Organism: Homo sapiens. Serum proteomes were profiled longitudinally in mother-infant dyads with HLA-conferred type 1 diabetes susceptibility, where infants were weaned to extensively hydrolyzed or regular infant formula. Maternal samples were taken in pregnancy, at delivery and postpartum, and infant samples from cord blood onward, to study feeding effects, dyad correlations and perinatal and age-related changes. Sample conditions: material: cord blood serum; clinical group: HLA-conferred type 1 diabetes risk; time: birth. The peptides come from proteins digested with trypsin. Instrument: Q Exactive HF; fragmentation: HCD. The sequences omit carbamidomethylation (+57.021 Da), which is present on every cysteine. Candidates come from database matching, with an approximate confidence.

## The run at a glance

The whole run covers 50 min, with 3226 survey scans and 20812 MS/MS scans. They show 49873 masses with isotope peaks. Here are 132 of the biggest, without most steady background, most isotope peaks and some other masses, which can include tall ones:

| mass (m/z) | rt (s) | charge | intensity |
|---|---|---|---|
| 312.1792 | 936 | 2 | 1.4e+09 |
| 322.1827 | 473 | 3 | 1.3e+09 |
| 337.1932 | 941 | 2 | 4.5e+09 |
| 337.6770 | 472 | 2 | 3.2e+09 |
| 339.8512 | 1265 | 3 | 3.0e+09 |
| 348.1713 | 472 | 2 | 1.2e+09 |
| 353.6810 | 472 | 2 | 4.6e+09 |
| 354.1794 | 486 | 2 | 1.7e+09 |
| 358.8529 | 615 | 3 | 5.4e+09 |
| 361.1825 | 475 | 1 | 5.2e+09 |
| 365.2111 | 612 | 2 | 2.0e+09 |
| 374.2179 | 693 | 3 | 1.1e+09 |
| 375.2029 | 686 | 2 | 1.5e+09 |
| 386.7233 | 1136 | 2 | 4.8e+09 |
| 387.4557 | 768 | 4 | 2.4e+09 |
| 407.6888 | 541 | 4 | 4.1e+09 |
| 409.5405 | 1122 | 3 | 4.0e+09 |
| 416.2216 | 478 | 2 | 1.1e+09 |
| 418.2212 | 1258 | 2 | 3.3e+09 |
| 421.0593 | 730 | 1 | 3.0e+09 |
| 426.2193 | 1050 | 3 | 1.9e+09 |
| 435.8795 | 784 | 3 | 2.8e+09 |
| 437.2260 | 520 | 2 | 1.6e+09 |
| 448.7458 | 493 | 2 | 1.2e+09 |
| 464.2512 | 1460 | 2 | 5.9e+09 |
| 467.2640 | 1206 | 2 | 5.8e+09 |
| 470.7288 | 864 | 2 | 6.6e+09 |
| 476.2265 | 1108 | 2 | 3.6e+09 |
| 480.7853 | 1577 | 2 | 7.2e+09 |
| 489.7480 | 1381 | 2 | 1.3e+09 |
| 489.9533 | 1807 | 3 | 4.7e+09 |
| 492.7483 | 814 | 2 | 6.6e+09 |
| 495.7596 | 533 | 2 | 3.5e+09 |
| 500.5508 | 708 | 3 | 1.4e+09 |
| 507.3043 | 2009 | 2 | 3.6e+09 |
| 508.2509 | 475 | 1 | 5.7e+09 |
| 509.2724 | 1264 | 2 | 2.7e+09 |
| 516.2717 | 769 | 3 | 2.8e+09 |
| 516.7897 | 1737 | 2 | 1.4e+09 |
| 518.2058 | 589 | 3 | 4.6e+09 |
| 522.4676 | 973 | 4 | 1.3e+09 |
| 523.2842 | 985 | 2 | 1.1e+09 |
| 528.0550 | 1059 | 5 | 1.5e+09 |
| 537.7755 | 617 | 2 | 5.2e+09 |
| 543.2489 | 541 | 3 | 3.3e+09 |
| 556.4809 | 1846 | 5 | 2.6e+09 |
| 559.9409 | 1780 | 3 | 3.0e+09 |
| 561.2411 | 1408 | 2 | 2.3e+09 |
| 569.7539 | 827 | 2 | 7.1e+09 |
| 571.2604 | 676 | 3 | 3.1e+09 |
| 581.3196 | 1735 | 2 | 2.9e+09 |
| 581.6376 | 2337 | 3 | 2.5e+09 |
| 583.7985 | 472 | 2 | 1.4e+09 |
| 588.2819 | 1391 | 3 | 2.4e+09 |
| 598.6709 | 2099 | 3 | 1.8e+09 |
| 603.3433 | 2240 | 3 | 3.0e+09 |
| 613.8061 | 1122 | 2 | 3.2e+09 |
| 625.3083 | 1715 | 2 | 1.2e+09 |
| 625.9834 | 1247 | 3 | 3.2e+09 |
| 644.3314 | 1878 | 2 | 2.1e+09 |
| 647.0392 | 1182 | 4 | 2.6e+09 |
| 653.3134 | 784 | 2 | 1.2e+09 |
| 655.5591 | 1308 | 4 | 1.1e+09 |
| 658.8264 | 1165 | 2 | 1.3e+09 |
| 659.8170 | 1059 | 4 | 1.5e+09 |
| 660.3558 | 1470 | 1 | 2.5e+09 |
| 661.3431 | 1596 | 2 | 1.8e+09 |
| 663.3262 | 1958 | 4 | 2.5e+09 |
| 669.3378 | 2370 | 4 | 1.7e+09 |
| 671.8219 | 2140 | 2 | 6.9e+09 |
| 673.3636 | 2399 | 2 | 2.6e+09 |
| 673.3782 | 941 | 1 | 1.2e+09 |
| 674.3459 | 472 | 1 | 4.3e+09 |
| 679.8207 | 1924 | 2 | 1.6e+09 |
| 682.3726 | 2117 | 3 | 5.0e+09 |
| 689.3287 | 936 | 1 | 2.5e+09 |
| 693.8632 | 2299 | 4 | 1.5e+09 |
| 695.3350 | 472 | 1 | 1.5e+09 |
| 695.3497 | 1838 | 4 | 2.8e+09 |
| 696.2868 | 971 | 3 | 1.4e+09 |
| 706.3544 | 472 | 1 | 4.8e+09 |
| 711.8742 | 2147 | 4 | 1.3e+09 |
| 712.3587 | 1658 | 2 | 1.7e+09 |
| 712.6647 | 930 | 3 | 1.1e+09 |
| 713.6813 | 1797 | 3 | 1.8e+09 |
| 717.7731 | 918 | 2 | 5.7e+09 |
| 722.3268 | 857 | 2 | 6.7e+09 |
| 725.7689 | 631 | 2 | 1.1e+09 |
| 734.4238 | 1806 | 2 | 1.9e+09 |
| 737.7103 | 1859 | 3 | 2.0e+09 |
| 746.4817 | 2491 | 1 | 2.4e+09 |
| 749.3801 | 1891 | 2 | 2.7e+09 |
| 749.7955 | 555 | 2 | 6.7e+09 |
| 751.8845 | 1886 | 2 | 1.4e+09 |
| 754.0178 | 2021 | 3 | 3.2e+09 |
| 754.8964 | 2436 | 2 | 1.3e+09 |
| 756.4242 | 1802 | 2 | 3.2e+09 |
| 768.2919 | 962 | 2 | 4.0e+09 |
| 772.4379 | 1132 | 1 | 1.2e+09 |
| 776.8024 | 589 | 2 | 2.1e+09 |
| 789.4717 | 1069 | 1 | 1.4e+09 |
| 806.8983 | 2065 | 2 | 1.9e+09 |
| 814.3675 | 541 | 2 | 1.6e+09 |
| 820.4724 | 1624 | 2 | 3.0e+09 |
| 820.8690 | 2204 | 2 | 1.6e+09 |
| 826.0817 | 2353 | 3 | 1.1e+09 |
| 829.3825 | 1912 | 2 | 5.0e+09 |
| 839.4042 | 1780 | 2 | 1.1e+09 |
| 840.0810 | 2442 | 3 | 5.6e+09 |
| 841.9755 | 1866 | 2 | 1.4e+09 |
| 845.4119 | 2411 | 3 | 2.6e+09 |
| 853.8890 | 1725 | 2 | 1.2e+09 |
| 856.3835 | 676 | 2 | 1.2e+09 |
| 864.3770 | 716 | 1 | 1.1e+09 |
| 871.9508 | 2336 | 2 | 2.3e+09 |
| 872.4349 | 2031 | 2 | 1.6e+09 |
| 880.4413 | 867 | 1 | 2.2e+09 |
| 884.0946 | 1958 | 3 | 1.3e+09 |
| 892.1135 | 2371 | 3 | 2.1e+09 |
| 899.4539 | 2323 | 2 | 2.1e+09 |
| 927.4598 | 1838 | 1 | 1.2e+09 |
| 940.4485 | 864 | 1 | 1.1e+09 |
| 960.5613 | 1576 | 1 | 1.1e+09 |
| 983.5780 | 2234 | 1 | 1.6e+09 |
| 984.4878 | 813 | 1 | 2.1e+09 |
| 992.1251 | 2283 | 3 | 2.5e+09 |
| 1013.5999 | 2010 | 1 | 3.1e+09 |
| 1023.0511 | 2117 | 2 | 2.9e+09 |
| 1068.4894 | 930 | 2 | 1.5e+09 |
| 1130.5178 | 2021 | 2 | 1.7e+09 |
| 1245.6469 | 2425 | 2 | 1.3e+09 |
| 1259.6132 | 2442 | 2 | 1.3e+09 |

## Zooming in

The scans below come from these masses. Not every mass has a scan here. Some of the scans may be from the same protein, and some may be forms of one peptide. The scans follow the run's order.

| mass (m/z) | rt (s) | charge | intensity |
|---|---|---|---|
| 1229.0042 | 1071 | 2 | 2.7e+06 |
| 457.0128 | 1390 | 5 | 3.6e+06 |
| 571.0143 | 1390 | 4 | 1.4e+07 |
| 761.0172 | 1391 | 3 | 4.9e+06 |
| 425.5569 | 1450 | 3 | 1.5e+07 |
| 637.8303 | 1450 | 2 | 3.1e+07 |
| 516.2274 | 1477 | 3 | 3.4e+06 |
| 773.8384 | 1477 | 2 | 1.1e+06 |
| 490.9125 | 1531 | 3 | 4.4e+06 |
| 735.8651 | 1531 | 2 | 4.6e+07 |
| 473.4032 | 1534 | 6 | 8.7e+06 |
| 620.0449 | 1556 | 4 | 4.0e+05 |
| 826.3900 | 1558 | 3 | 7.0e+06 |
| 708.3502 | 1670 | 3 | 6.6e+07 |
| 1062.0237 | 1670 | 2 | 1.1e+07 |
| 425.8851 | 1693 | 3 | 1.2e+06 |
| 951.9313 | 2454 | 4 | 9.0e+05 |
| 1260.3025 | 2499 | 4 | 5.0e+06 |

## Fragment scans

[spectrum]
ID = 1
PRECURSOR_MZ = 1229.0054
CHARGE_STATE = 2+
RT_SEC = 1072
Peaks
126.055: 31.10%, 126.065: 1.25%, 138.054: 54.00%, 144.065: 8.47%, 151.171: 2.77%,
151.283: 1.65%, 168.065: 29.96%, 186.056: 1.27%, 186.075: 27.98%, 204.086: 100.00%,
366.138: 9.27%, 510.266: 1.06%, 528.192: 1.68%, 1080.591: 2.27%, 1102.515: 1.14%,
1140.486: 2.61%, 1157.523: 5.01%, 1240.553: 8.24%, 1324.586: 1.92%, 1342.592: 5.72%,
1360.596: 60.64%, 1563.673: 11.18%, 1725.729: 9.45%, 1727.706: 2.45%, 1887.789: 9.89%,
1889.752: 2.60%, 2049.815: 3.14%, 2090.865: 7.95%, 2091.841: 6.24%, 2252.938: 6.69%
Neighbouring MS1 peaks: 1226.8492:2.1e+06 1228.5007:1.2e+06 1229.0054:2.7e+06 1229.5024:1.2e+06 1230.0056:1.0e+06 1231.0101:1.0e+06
Fragment assignments: no assignments
Matches: unknown

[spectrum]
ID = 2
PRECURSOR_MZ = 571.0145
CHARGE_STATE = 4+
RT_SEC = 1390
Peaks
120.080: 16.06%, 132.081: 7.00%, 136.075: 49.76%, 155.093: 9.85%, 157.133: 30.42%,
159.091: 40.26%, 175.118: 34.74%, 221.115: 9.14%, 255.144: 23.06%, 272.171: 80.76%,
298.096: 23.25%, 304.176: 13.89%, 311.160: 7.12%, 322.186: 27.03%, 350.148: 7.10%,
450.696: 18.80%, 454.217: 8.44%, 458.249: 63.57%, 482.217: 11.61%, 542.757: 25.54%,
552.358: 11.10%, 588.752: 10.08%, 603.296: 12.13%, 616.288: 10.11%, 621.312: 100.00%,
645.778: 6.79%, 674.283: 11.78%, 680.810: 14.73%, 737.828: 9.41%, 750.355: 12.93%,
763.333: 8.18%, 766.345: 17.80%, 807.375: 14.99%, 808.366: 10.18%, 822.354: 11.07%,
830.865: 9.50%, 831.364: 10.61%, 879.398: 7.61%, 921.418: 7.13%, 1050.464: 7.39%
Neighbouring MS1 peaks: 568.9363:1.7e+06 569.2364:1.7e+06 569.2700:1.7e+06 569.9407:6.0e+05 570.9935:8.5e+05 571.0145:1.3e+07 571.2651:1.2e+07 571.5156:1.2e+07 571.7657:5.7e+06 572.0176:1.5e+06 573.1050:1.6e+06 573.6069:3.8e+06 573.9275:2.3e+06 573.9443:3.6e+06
Fragment assignments:
* 175.118 = y1
* 272.171 = y2
* 458.249 = y3
* 621.312 = y4
* 311.160 = y4++
* 750.355 = y5
* 807.375 = y6
* 921.418 = y7
* 1050.464 = y8
* 322.186 = b3
* 482.217 = b4
* 542.757 = b9++
* 616.288 = b10++
* 680.810 = b11++
* 737.828 = b12++
* 766.345 = b13++
* 830.865 = b14++
* 255.144 = y2-NH3
* 221.115 = y3-NH3++
* 304.176 = b3-H2O
* 822.354 = b14-NH3++
* 157.133 = a2
* 298.096 = int. HC
* 350.148 = int. YW
* 603.296 = int. PRPHD
* 120.080 = immonium F
* 136.075 = immonium Y
* 159.091 = immonium W
* 831.364 = b14++ isotope
Matches:
1) AIHCPRPHDFENGEYWPR - 0.99
From: Complement factor B (CFB, P00751)

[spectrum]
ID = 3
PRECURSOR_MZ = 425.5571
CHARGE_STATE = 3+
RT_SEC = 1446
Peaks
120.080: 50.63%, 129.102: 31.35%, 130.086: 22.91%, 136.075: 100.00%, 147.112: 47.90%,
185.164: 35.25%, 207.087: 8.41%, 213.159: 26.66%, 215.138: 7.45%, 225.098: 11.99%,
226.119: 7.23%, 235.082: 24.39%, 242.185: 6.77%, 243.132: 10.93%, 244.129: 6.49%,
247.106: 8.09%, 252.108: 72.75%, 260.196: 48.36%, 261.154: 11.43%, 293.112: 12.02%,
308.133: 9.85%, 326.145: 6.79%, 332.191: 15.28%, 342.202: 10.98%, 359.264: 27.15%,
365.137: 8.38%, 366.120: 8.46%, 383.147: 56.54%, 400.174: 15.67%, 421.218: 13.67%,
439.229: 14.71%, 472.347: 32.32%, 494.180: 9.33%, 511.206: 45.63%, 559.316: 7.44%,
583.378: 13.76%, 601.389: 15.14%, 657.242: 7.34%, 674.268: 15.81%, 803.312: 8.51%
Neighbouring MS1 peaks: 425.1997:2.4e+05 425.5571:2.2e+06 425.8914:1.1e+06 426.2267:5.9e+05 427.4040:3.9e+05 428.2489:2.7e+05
Fragment assignments:
* 147.112 = y1
* 260.196 = y2
* 359.264 = y3
* 472.347 = y4
* 601.389 = y5
* 252.108 = b2
* 383.147 = b3
* 511.206 = b4
* 674.268 = b5
* 803.312 = b6
* 129.102 = y1-H2O
* 130.086 = y1-NH3
* 242.185 = y2-H2O
* 583.378 = y5-H2O
* 235.082 = b2-NH3
* 365.137 = b3-H2O
* 366.120 = b3-NH3
* 494.180 = b4-NH3
* 657.242 = b5-NH3
* 185.164 = int. IV-CO
* 213.159 = int. IV
* 215.138 = int. EI-CO
* 243.132 = int. EI
* 293.112 = int. YE
* 342.202 = int. EIV
* 136.075 = immonium Y
Matches:
1) NHMQYEIVIK - 0.99
From: Inter-alpha-trypsin inhibitor heavy chain H1 (ITIH1, P19827)

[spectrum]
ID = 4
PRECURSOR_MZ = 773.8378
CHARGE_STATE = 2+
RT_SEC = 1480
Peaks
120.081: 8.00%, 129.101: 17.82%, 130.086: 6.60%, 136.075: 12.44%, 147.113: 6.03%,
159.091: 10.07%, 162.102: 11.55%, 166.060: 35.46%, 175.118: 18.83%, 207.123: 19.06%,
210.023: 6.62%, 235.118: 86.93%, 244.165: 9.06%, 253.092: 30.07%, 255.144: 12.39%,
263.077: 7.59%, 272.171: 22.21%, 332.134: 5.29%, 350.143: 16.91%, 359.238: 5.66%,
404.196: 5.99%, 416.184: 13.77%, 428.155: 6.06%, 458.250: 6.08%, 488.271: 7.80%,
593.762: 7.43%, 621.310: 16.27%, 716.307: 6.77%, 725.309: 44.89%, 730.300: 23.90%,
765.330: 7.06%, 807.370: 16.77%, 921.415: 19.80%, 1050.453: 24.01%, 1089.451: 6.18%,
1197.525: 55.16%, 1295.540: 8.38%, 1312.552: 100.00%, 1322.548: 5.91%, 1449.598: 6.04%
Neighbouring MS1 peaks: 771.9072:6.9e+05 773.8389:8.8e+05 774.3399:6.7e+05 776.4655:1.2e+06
Relative to scan 2, this peptide measures about 734.37 Da lighter. Recurring here: that scan's y1, y2, y3, y4, y6, y7 and y8.
Fragment assignments:
* 175.118 = y1
* 272.171 = y2
* 458.250 = y3
* 621.310 = y4
* 807.370 = y6
* 404.196 = y6++
* 921.415 = y7
* 1050.453 = y8
* 1197.525 = y9
* 1312.552 = y10
* 1449.598 = y11
* 725.309 = y11++
* 235.118 = b2
* 350.143 = b3
* 255.144 = y2-NH3
* 716.307 = y11-H2O++
* 332.134 = b3-H2O
* 207.123 = a2
* 253.092 = int. HD
* 120.081 = immonium F
* 136.075 = immonium Y
* 159.091 = immonium W
Matches:
1) PHDFENGEYWPR - 0.99
From: Complement factor B (CFB, P00751)

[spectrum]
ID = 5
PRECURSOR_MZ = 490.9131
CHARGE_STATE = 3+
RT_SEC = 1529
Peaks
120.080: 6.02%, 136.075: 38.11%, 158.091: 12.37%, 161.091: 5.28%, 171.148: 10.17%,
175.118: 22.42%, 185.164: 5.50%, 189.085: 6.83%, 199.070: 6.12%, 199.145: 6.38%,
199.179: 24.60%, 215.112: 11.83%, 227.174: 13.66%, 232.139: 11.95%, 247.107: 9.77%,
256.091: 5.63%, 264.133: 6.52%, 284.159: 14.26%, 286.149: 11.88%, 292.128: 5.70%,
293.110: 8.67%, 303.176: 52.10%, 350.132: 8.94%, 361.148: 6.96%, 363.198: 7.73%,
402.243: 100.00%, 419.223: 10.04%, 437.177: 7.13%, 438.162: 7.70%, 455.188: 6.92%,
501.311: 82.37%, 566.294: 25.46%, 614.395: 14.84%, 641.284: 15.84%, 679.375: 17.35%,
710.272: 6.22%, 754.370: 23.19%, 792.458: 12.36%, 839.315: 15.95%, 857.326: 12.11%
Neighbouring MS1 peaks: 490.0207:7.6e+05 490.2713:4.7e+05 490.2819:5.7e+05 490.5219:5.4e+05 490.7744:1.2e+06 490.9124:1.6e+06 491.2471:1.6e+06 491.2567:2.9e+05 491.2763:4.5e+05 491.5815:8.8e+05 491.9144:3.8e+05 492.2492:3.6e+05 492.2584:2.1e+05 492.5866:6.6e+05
Fragment assignments:
* 175.118 = y1
* 232.139 = y2
* 303.176 = y3
* 402.243 = y4
* 501.311 = y5
* 614.395 = y6
* 292.128 = b2
* 455.188 = b3
* 857.326 = b7
* 158.091 = y1-NH3
* 215.112 = y2-NH3
* 286.149 = y3-NH3
* 437.177 = b3-H2O
* 438.162 = b3-NH3
* 710.272 = b6-H2O
* 839.315 = b7-H2O
* 264.133 = a2
* 293.110 = int. YE
* 350.132 = int. YEG
* 136.075 = immonium Y
Matches:
1) QYYEGSEIVVAGR - 0.99
From: Inter-alpha-trypsin inhibitor heavy chain H1 (ITIH1, P19827)

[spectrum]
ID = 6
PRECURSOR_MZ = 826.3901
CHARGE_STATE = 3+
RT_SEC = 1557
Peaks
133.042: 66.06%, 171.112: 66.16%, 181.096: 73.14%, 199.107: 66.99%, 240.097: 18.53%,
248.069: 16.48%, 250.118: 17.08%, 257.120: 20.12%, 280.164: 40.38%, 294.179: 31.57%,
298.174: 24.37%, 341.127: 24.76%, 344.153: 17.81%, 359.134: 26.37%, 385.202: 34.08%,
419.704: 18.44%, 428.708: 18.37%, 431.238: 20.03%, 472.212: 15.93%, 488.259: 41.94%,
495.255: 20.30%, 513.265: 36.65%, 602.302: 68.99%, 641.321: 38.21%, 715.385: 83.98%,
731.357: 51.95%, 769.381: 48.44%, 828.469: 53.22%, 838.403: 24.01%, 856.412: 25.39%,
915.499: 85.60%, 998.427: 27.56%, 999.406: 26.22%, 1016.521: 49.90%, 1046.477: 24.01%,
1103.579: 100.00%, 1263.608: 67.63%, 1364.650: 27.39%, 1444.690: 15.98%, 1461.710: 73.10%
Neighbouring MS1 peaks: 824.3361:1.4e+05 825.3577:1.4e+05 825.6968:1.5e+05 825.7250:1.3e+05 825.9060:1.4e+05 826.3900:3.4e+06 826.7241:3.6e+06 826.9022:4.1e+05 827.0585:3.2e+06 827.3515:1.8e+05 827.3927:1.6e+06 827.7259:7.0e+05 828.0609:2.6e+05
Fragment assignments:
* 294.179 = y2
* 431.238 = y3
* 488.259 = y4
* 602.302 = y5
* 715.385 = y6
* 828.469 = y7
* 915.499 = y8
* 1103.579 = y10
* 1263.608 = y11
* 1364.650 = y12
* 1461.710 = y13
* 731.357 = y13++
* 199.107 = b2
* 298.174 = b3
* 385.202 = b4
* 513.265 = b5
* 641.321 = b6
* 769.381 = b7
* 856.412 = b8
* 1444.690 = y13-NH3
* 181.096 = b2-H2O
* 280.164 = b3-H2O
* 495.255 = b5-H2O
* 838.403 = b8-H2O
* 998.427 = b9-H2O
* 999.406 = b9-NH3
* 171.112 = a2
* 248.069 = int. SC
* 341.127 = int. CPT-H2O
* 344.153 = int. SQQ
* 359.134 = int. CPT
* 472.212 = int. SQQQ
* 133.042 = immonium C(cam)
Matches:
1) PTVSQQQSCPTCSTSLLNGHFK - 0.99
From: Inter-alpha-trypsin inhibitor heavy chain H1 (ITIH1, P19827)

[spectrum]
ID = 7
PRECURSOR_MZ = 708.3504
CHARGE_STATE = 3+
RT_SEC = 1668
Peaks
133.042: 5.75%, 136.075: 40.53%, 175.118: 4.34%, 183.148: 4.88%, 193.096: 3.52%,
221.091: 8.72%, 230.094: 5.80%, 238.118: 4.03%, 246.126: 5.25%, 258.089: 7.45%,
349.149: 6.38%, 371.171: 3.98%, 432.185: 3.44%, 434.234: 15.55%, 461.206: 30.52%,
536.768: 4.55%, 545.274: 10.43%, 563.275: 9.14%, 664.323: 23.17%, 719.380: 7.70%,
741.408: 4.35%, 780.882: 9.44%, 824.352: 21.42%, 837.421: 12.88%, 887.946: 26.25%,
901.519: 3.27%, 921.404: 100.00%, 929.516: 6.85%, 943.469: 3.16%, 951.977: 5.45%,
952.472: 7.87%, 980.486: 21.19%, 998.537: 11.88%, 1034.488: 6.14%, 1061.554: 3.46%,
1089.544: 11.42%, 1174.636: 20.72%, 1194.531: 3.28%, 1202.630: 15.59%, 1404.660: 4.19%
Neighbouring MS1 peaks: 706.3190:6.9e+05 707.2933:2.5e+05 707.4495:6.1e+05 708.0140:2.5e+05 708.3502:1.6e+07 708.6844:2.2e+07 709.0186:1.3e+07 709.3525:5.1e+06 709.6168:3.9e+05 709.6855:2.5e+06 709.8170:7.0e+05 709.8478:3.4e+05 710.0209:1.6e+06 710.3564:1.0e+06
Fragment assignments:
* 175.118 = y1
* 434.234 = y4
* 664.323 = y6
* 824.352 = y7
* 921.404 = y8
* 461.206 = y8++
* 1034.488 = y9
* 1404.660 = y12
* 837.421 = y14++
* 887.946 = y15++
* 951.977 = y16++
* 980.486 = y17++
* 221.091 = b2
* 349.149 = b3
* 563.275 = b5
* 719.380 = b6
* 929.516 = b8
* 1089.544 = b9
* 545.274 = b9++
* 1202.630 = b10
* 780.882 = b13++
* 943.469 = y16-NH3++
* 432.185 = b4-H2O
* 536.768 = b9-NH3++
* 193.096 = a2
* 901.519 = a8
* 1061.554 = a9
* 1174.636 = a10
* 230.094 = int. PC-CO
* 258.089 = int. PC
* 371.171 = int. PIC
* 133.042 = immonium C(cam)
* 136.075 = immonium Y
* 952.472 = y16++ isotope
Matches:
1) YGQTIRPICLPCTEGTTR - 0.99
From: Complement factor B (CFB, P00751)

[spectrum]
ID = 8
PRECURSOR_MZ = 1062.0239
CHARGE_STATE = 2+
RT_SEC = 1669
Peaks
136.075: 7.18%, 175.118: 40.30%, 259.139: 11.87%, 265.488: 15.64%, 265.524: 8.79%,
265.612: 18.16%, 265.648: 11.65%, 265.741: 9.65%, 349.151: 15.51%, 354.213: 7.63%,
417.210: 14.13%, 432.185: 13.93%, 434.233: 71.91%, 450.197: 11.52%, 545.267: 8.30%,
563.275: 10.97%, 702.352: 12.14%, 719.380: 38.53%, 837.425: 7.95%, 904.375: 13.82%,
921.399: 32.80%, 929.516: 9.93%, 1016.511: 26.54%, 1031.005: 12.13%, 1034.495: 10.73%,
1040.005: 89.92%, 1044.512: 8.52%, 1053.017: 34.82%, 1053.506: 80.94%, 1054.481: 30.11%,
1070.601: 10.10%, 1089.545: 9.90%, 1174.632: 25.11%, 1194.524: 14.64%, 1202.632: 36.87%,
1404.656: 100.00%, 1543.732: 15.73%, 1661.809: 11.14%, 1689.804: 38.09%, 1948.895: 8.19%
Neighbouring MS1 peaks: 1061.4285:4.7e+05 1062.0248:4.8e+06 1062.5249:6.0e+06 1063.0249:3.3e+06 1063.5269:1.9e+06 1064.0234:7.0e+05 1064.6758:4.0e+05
Same neutral mass as scan 7, in a different charge state and at about the same time. Shared peaks include scan 7's b9, b10, y1, y4, y8, y9, y12 and y14++.
Fragment assignments:
* 175.118 = y1
* 434.233 = y4
* 921.399 = y8
* 1034.495 = y9
* 1194.524 = y10
* 1404.656 = y12
* 837.425 = y14++
* 349.151 = b3
* 450.197 = b4
* 563.275 = b5
* 719.380 = b6
* 929.516 = b8
* 1089.545 = b9
* 1202.632 = b10
* 1689.804 = b14
* 259.139 = y2-NH3
* 417.210 = y4-NH3
* 904.375 = y8-NH3
* 432.185 = b4-H2O
* 545.267 = b5-H2O
* 702.352 = b6-NH3
* 1543.732 = b13-NH3
* 1174.632 = a10
* 1661.809 = a14
* 1053.017 = parent-H2O++
* 1053.506 = parent-NH3++
* 136.075 = immonium Y
Matches:
1) YGQTIRPICLPCTEGTTR - 0.99
From: Complement factor B (CFB, P00751)

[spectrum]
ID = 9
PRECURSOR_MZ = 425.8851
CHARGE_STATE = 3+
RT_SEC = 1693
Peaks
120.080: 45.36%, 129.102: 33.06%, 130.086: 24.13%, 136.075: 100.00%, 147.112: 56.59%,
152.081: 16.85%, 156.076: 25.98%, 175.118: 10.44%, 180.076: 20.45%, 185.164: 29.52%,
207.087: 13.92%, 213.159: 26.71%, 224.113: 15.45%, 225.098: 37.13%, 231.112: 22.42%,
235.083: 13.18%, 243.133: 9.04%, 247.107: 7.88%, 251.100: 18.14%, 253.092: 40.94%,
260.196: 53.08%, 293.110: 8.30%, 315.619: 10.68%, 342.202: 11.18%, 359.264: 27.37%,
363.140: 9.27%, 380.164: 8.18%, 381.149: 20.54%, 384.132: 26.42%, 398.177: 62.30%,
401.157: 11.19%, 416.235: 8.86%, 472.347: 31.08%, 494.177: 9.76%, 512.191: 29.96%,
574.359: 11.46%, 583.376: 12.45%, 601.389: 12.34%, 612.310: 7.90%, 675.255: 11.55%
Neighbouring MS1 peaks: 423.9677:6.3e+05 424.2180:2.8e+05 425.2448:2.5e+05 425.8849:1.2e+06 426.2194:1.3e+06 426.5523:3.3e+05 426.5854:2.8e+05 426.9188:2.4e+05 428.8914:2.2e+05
Against scan 3, this peptide measures about 0.98 Da heavier. The peaks in common include scan 3's y1, y2, y3, y4 and y5. Moved by the same mass: scan 3's b2 to 253.092, b3 to 384.132, b4 to 512.191, b5 to 675.255.
Fragment assignments:
* 147.112 = y1
* 260.196 = y2
* 359.264 = y3
* 472.347 = y4
* 601.389 = y5
* 253.092 = b2
* 384.132 = b3
* 512.191 = b4
* 675.255 = b5
* 129.102 = y1-H2O
* 130.086 = y1-NH3
* 583.376 = y5-H2O
* 235.083 = b2-H2O
* 494.177 = b4-H2O
* 225.098 = a2
* 185.164 = int. IV-CO
* 213.159 = int. IV
* 243.133 = int. EI
* 293.110 = int. YE
* 342.202 = int. EIV
* 136.075 = immonium Y
Matches:
1) N[Deamidated]HMQYEIVIK - 0.99
From: Inter-alpha-trypsin inhibitor heavy chain H1 (ITIH1, P19827)

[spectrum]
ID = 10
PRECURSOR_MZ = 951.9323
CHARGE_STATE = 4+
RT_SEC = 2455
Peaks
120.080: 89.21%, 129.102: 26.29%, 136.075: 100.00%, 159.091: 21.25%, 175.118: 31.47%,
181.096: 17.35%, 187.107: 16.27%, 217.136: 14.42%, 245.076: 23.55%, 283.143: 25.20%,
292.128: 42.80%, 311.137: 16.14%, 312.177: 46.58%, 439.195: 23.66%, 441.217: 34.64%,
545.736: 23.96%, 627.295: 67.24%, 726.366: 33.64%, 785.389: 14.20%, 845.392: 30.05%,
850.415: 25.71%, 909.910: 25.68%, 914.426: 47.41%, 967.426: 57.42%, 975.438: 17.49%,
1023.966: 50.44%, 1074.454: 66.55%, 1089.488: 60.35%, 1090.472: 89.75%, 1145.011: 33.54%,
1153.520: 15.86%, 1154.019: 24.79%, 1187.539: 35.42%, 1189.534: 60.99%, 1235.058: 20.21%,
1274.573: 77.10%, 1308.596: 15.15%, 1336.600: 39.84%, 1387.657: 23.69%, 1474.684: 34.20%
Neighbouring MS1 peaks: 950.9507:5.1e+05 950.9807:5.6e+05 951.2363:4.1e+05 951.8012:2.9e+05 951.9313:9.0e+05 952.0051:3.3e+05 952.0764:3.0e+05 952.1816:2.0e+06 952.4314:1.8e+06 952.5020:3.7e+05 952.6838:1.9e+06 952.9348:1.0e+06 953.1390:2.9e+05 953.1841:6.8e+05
Fragment assignments:
* 175.118 = y1
* 312.177 = y2
* 441.217 = y3
* 627.295 = y4
* 726.366 = y5
* 914.426 = y7
* 1074.454 = y8
* 1187.539 = y9
* 1274.573 = y10
* 1387.657 = y11
* 1474.684 = y12
* 845.392 = y14++
* 909.910 = y15++
* 967.426 = y16++
* 1023.966 = y17++
* 1089.488 = y18++
* 1153.520 = y19++
* 1235.058 = y20++
* 1308.596 = y21++
* 975.438 = b8
* 1090.472 = b9
* 545.736 = b9++
* 1189.534 = b10
* 1336.600 = b11
* 1145.011 = y19-NH3++
* 245.076 = int. ED
* 283.143 = int. FY-CO
* 292.128 = int. YQ
* 311.137 = int. FY
* 439.195 = int. FYQ
* 120.080 = immonium F
* 136.075 = immonium Y
* 159.091 = immonium W
* 1154.019 = y19++ isotope
Matches:
1) VKDM[Oxidation]ENLEDVFYQMIDESQSLSLCGMVWEHR - 0.99
From: Complement factor B (CFB, P00751)

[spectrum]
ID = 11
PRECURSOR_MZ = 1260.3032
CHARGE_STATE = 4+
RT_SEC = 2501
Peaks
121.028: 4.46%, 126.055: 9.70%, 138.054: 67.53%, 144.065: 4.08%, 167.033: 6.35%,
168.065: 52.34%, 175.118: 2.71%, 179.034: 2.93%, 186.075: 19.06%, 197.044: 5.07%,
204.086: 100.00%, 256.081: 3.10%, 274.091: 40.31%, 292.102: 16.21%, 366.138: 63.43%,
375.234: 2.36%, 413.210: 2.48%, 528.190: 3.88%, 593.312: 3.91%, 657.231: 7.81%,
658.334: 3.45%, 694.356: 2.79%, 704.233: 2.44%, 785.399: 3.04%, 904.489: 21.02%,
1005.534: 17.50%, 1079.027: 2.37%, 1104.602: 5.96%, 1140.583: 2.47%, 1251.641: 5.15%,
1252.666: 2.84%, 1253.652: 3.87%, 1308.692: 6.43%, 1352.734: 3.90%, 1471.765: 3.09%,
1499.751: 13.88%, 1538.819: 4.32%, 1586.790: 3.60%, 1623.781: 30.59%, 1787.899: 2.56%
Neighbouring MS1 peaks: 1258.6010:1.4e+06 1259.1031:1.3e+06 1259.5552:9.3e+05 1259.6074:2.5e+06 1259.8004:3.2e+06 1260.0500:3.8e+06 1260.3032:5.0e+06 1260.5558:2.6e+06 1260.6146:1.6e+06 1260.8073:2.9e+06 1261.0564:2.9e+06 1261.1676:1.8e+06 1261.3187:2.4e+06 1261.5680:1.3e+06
Fragment assignments: no assignments
Matches: unknown

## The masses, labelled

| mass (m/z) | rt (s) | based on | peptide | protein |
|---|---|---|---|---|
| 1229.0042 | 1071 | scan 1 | unassigned | - |
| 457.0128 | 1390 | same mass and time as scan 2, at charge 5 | AIHCPRPHDFENGEYWPR | CFB |
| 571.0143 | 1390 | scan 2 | AIHCPRPHDFENGEYWPR | CFB |
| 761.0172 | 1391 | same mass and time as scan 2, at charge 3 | AIHCPRPHDFENGEYWPR | CFB |
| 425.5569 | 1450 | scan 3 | NHMQYEIVIK | ITIH1 |
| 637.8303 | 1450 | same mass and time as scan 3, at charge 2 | NHMQYEIVIK | ITIH1 |
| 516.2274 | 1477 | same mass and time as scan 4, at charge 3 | PHDFENGEYWPR | CFB |
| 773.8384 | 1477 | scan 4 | PHDFENGEYWPR | CFB |
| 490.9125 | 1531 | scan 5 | QYYEGSEIVVAGR | ITIH1 |
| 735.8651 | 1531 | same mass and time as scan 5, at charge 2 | QYYEGSEIVVAGR | ITIH1 |
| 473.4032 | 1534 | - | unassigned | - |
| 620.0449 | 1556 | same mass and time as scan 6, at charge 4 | PTVSQQQSCPTCSTSLLNGHFK | ITIH1 |
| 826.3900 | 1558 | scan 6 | PTVSQQQSCPTCSTSLLNGHFK | ITIH1 |
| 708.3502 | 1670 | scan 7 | YGQTIRPICLPCTEGTTR | CFB |
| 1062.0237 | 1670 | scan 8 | YGQTIRPICLPCTEGTTR | CFB |
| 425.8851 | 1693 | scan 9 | N[Deamidated]HMQYEIVIK | ITIH1 |
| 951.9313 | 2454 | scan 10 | VKDM[Oxidation]ENLEDVFYQMIDESQSLSLCGMVWEHR | CFB |
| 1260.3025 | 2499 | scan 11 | unassigned | - |

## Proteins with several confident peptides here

- Scans 2, 4, 7, 8 and 10: 4 peptides of Complement factor B (CFB, P00751). These scans cover residues 100-117, 455-485 and 588-605 of its 764 residues.
- Scans 3, 5, 6 and 9: 3 peptides of Inter-alpha-trypsin inhibitor heavy chain H1 (ITIH1, P19827). These scans cover residues 171-180, 236-257 and 502-514 of its 911 residues.